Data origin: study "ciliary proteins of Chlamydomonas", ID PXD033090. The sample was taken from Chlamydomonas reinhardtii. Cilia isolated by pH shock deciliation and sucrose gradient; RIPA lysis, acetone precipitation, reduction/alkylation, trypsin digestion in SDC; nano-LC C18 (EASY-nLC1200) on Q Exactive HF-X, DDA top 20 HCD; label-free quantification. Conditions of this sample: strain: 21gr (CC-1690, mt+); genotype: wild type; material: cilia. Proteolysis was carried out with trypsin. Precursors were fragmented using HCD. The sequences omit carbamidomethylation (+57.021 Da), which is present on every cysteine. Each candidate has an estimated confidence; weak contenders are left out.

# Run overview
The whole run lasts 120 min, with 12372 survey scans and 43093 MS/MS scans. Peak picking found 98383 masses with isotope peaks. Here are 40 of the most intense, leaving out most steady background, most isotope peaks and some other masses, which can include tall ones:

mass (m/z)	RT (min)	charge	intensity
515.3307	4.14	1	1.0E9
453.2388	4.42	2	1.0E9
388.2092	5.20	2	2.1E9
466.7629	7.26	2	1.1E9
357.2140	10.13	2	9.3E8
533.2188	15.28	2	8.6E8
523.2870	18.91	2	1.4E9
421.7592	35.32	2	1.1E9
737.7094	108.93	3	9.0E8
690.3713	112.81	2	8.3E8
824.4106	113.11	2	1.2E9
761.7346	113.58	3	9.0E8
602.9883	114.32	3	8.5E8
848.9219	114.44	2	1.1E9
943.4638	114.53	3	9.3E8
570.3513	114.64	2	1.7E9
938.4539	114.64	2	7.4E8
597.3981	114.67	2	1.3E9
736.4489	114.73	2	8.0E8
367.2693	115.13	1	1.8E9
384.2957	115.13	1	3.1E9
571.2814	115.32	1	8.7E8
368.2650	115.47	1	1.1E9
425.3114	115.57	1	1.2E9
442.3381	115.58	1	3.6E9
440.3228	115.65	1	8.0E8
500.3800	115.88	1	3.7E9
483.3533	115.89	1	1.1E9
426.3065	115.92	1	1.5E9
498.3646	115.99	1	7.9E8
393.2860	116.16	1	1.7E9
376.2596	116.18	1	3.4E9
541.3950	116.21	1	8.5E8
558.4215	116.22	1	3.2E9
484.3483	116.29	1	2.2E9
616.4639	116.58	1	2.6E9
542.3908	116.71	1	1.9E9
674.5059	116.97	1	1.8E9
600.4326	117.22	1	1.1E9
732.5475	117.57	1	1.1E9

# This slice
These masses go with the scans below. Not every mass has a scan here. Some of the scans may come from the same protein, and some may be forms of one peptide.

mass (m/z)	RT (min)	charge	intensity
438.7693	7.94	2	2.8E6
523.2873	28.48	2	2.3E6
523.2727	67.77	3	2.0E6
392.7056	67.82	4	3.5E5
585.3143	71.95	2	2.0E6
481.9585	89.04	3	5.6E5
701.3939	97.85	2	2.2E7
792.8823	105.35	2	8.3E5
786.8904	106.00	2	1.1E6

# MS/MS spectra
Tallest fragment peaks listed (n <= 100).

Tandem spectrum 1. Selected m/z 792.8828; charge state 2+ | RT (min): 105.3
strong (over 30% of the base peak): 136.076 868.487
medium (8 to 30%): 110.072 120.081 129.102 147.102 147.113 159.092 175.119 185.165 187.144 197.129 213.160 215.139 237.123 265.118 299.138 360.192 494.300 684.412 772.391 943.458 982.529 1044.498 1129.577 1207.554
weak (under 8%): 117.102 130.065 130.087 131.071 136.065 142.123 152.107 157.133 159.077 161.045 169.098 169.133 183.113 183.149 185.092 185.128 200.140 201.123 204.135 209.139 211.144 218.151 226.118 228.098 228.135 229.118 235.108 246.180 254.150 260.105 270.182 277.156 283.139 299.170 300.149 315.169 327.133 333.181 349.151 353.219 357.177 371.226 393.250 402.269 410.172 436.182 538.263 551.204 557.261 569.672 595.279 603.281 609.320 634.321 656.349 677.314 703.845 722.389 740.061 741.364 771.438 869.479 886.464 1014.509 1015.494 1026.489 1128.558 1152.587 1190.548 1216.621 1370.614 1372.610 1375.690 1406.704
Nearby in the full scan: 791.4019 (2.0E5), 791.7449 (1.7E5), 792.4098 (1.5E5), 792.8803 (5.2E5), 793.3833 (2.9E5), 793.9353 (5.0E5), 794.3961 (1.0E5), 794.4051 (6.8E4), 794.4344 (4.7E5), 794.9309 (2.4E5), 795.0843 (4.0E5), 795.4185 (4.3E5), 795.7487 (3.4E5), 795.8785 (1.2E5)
Best candidate: LTYYTGNYDTFVK (0.99)
From: ABC transporter domain-containing protein (CHLRE_11g467781v5, A0A2K3D802)
Peaks accounted for:
y1	147.113
y2	246.180
y3	393.250
y4	494.300
y5	609.320
y6	772.391
y8	943.458
y9	1044.498
y10	1207.554
y11	1370.614
b2	215.139
y1-18	129.102
y1-17	130.087
y9-18	1026.489
y10-17	1190.548
y10-18^2	595.279
y11-17^2	677.314
b2-18	197.129
b3-18	360.192
a2	187.144
int(TG)	159.077
int(TY-28)	237.123
int(TY)	265.118
int(YY-28)	299.138
int(YY)	327.133
int(YTGN)	436.182
immonium F	120.081
immonium Y	136.076

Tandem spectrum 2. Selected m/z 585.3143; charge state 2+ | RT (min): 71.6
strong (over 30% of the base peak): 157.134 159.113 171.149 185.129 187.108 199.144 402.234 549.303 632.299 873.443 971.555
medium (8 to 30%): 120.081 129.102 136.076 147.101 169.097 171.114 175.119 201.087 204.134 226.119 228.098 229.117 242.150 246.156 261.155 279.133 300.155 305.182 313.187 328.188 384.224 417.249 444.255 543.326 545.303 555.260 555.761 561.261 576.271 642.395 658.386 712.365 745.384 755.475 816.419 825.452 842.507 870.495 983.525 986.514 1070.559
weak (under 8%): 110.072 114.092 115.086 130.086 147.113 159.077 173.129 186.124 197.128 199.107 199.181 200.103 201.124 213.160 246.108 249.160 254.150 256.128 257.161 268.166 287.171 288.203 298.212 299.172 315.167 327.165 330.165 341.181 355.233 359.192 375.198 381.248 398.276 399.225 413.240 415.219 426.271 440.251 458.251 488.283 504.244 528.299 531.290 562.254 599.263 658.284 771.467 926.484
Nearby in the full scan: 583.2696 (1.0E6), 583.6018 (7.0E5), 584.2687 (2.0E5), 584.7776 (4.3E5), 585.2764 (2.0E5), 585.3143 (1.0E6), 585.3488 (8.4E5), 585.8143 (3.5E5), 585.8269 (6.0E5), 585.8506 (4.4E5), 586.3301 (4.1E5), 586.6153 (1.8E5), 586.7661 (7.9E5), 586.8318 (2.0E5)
Best candidate: VSGTLYFPTGK (0.99)
From: Calpain catalytic domain-containing protein (CHLRE_10g448850v5, A0A2K3DB06)
Peaks accounted for:
y1	147.113
y2	204.134
y3	305.182
y4	402.234
y5	549.303
y6	712.365
y7	825.452
y9	983.525
y10	1070.559
b2	187.108
y1-18	129.102
y1-17	130.086
y2-18	186.124
y3-18	287.171
y4-18	384.224
y5-18	531.290
b2-18	169.097
b3-18	226.119
b4-18	327.165
b5-18	440.251
a2	159.113
int(SGT-18)	228.098
int(SGT)	246.108
int(PTG)	256.128
int(SGTL)	359.192
immonium F	120.081
immonium Y	136.076
Likely interfering peptide: VVEALLGAGVNK (2+, m/z 585.35): b2 199.144, y2 261.155, b3 328.188, b4 399.225, y4 417.249, y5 488.283, y6 545.303, y7 658.386, y9 842.507, y10 971.555

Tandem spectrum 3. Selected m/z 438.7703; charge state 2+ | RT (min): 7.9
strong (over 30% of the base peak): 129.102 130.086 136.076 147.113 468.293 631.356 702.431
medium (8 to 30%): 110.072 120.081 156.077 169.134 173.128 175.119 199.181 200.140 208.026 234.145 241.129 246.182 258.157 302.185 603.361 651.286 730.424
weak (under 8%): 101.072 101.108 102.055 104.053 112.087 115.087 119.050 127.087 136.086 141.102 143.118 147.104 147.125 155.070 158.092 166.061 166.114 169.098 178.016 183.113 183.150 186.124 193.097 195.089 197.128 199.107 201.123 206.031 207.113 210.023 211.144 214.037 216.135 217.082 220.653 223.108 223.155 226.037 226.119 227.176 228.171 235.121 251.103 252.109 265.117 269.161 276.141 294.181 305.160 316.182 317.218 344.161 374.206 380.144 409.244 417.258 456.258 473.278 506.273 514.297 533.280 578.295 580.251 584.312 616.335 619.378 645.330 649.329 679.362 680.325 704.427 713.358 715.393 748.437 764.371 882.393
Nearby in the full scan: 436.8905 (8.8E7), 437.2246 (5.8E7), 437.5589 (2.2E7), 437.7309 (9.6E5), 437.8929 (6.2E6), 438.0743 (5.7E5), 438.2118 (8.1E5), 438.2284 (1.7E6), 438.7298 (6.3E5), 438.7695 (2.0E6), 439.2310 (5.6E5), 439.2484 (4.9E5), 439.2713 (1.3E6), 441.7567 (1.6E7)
Best candidate: TRPLYVK (0.95)
From: Flagellar associated protein (CHLRE_12g536600v5, A0A2K3D574)
Peaks accounted for:
y1	147.113
y2	246.182
y3	409.244
y5	619.378
b2	258.157
b4	468.293
b5	631.356
b5^2	316.182
b6	730.424
y1-18	129.102
y1-17	130.086
y2-18	228.171
b2-17	241.129
a5	603.361
a6	702.431
int(PLY)	374.206
int(PLYV)	473.278
immonium K	101.108
immonium R-17	112.087
immonium Y	136.076

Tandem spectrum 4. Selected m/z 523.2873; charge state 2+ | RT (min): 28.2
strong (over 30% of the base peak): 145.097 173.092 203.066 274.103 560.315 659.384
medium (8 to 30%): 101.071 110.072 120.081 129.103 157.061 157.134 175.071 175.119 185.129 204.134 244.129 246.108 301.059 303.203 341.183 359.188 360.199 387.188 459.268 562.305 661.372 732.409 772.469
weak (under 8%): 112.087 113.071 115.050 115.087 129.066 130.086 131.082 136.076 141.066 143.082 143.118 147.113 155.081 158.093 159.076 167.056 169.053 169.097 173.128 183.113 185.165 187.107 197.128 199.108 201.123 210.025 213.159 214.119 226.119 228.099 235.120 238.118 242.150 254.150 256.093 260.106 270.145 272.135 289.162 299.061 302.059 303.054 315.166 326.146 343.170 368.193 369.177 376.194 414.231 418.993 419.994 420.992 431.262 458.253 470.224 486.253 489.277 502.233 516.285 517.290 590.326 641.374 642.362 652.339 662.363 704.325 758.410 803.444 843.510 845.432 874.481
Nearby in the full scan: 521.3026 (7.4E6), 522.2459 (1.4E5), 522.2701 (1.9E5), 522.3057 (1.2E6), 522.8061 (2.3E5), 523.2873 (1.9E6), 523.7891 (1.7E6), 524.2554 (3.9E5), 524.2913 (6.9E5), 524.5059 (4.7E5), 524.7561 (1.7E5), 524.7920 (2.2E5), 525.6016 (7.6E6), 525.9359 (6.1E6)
Best candidate: SDALVTVANR (0.99)
From: Calpain catalytic domain-containing protein (CHLRE_10g448850v5, A0A2K3DB06)
Peaks accounted for:
y1	175.119
y2	289.162
y3	360.199
y4	459.268
y5	560.315
y6	659.384
y7	772.469
y8	843.510
b2	203.066
b3	274.103
b4	387.188
b5	486.253
y1-17	158.093
y2-17	272.135
y3-17	343.170
y6-18	641.374
y6-17	642.362
b3-18	256.093
b4-18	369.177
a2	175.071
a3	246.108
int(AL-28)	157.134
int(VT-28)	173.128
int(VT-18)	183.113
int(AL)	185.129
int(LV-28)	185.165
int(VT)	201.123
int(LV)	213.159
immonium R-17	112.087
Likely interfering peptide: TAAAAVMQVGK (2+, m/z 523.79): y1 147.113, b2 173.092, y2 204.134, b3 244.129, y3 303.203, b4 315.166, y4 431.262, y5 562.305, y6 661.372, y7 732.409, y8 803.444, y9 874.481

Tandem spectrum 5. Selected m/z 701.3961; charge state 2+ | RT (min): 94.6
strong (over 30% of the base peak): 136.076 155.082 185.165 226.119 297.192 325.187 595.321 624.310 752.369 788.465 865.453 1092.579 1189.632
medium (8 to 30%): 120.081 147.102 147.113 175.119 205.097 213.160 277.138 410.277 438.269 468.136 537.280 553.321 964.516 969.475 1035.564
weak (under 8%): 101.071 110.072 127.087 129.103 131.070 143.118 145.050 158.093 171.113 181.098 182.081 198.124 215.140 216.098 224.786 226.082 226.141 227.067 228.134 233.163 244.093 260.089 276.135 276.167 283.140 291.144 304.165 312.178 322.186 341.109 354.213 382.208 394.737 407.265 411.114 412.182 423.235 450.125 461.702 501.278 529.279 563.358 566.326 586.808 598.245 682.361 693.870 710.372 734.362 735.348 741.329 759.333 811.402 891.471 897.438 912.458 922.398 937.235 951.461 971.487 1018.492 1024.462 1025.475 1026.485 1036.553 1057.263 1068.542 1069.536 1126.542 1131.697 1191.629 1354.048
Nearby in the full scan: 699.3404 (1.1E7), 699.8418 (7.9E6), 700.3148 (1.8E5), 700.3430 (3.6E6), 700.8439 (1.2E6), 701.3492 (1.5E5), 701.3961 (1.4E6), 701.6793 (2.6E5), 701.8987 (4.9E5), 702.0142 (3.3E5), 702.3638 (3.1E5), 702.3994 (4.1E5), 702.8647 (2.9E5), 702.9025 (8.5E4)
Best candidate: LVPGAVIQSNTFR (0.99)
From: Flagellar associated protein (CHLRE_12g536600v5, A0A2K3D574)
Peaks accounted for:
y1	175.119
y2	322.186
y3	423.235
y4	537.280
y5	624.310
y6	752.369
y7	865.453
y8	964.516
y9	1035.564
y10	1092.579
y11	1189.632
y11^2	595.321
b2	213.160
b5	438.269
y1-17	158.093
y6-18	734.362
y6-17	735.348
y11-17^2	586.808
a2	185.165
a5	410.277
int(PGA)	226.119
int(GAV)	228.134
int(VPGA)	325.187
int(PGAVIQ)	566.326
immonium Q	101.071
immonium F	120.081

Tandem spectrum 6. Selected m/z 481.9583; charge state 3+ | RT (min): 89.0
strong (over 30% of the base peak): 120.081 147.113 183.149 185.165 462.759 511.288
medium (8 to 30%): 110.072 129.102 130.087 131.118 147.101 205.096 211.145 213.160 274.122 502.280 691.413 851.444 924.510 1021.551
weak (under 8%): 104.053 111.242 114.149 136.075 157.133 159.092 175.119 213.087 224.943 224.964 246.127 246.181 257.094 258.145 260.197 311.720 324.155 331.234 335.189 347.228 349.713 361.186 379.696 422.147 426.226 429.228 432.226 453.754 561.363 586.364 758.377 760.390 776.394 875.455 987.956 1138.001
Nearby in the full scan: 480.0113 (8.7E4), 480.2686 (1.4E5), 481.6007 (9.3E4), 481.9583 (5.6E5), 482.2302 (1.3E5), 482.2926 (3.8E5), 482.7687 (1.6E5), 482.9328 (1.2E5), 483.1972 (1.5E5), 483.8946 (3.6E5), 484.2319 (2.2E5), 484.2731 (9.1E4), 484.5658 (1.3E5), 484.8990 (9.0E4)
Best candidate: LVPLPPEHTLTVK (0.99)
From: Flagellar associated protein (CHLRE_12g536600v5, A0A2K3D574)
Peaks accounted for:
y1	147.113
y2	246.181
y3	347.228
y5	561.363
y6^2	349.713
y8	924.510
y8^2	462.759
y9^2	511.288
b2	213.160
y1-18	129.102
y1-17	130.087
y8-18^2	453.754
y9-18^2	502.280
a2	185.165
int(PL-28)	183.149
int(PL)	211.145
int(PPE)	324.155
immonium H	110.072

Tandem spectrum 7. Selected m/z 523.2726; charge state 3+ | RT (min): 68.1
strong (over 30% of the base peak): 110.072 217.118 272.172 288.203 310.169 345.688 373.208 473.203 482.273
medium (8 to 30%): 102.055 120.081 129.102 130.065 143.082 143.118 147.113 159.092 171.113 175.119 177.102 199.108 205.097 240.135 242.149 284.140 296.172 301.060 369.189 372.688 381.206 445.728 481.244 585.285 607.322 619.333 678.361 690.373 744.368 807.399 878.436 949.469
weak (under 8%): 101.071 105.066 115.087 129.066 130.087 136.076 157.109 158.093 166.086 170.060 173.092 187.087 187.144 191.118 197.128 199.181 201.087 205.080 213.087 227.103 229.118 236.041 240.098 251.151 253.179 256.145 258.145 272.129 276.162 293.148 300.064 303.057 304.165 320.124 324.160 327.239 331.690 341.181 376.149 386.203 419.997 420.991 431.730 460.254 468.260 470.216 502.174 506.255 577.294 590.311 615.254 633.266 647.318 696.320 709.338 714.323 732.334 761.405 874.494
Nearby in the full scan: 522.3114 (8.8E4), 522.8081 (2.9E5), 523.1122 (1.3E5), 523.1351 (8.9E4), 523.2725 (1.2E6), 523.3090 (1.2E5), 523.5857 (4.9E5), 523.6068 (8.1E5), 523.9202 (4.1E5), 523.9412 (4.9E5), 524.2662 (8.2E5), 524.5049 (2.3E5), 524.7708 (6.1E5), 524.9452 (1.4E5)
Best candidate: RPDIHAAEAFGDLR (0.99)
From: Flagellar associated protein (CHLRE_12g536600v5, A0A2K3D574)
Peaks accounted for:
y1	175.119
y2	288.203
y4	460.254
y5	607.322
y5^2	304.165
y6	678.361
y7	807.399
y8	878.436
y9	949.469
b3	369.189
b4	482.273
b5	619.333
b5^2	310.169
b6	690.373
b6^2	345.688
b7	761.405
b7^2	381.206
b8^2	445.728
b9^2	481.244
y1-18	157.109
y1-17	158.093
y3-17	386.203
int(AA-28)	115.087
int(AA)	143.082
int(AE-28)	173.092
int(FG-28)	177.102
int(AE)	201.087
int(FG)	205.097
int(PD)	213.087
int(DI)	229.118
int(IH)	251.151
int(FGD)	320.124
immonium E	102.055
immonium H	110.072
immonium F	120.081

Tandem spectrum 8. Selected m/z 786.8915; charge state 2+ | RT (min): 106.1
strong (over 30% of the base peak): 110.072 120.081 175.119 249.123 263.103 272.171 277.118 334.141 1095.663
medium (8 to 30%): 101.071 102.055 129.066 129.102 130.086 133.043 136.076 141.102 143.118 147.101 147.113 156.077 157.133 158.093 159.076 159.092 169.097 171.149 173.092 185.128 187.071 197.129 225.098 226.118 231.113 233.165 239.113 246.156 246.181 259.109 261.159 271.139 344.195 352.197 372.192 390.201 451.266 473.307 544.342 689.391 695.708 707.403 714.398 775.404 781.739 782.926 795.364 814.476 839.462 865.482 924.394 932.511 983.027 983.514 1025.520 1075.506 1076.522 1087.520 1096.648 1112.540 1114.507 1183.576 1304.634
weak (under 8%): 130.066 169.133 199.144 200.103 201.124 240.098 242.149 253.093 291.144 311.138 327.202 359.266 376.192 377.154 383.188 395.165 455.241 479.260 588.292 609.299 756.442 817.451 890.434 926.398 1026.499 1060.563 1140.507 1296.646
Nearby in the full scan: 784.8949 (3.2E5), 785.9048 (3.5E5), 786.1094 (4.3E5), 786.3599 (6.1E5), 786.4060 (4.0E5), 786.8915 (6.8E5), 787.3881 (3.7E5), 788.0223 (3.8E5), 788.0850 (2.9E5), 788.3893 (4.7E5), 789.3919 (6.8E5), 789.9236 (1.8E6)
Best candidate: EFIASCGTYANLVK (0.99)
From: ABC transporter domain-containing protein (CHLRE_11g467781v5, A0A2K3D802)
Peaks accounted for:
y1	147.113
y2	246.181
y3	359.266
y4	473.307
y5	544.342
y6	707.403
y8	865.482
y9	1025.520
y10	1112.540
y11	1183.576
y12	1296.646
b2	277.118
b3	390.201
y1-18	129.102
y1-17	130.086
b2-18	259.109
b3-18	372.192
a1	102.055
a2	249.123
int(NLV)	327.202
immonium F	120.081
immonium C(cam)	133.043
immonium Y	136.076

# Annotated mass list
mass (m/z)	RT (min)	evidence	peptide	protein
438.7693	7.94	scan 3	TRPLYVK	Flagellar associated protein (A0A2K3D574)
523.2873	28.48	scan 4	SDALVTVANR	Calpain catalytic domain-containing protein (A0A2K3DB06)
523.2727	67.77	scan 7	RPDIHAAEAFGDLR	Flagellar associated protein (A0A2K3D574)
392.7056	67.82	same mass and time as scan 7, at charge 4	RPDIHAAEAFGDLR	Flagellar associated protein (A0A2K3D574)
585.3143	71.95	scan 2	VSGTLYFPTGK	Calpain catalytic domain-containing protein (A0A2K3DB06)
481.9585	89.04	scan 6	LVPLPPEHTLTVK	Flagellar associated protein (A0A2K3D574)
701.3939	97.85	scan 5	LVPGAVIQSNTFR	Flagellar associated protein (A0A2K3D574)
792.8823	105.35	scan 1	LTYYTGNYDTFVK	ABC transporter domain-containing protein (A0A2K3D802)
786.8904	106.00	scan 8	EFIASCGTYANLVK	ABC transporter domain-containing protein (A0A2K3D802)

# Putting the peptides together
- Scans 1 and 8: 2 peptides of ABC transporter domain-containing protein (CHLRE_11g467781v5, A0A2K3D802). These scans cover residues 286-298 and 323-336 of its 605 residues.
- Scans 2 and 4: 2 peptides of Calpain catalytic domain-containing protein (CHLRE_10g448850v5, A0A2K3DB06). These scans cover residues 24-33 and 116-126 of its 891 residues.
- Scans 3, 5, 6 and 7: 4 peptides of Flagellar associated protein (CHLRE_12g536600v5, A0A2K3D574). These scans cover residues 2034-2060, 2287-2299 and 2473-2479 of its 2520 residues.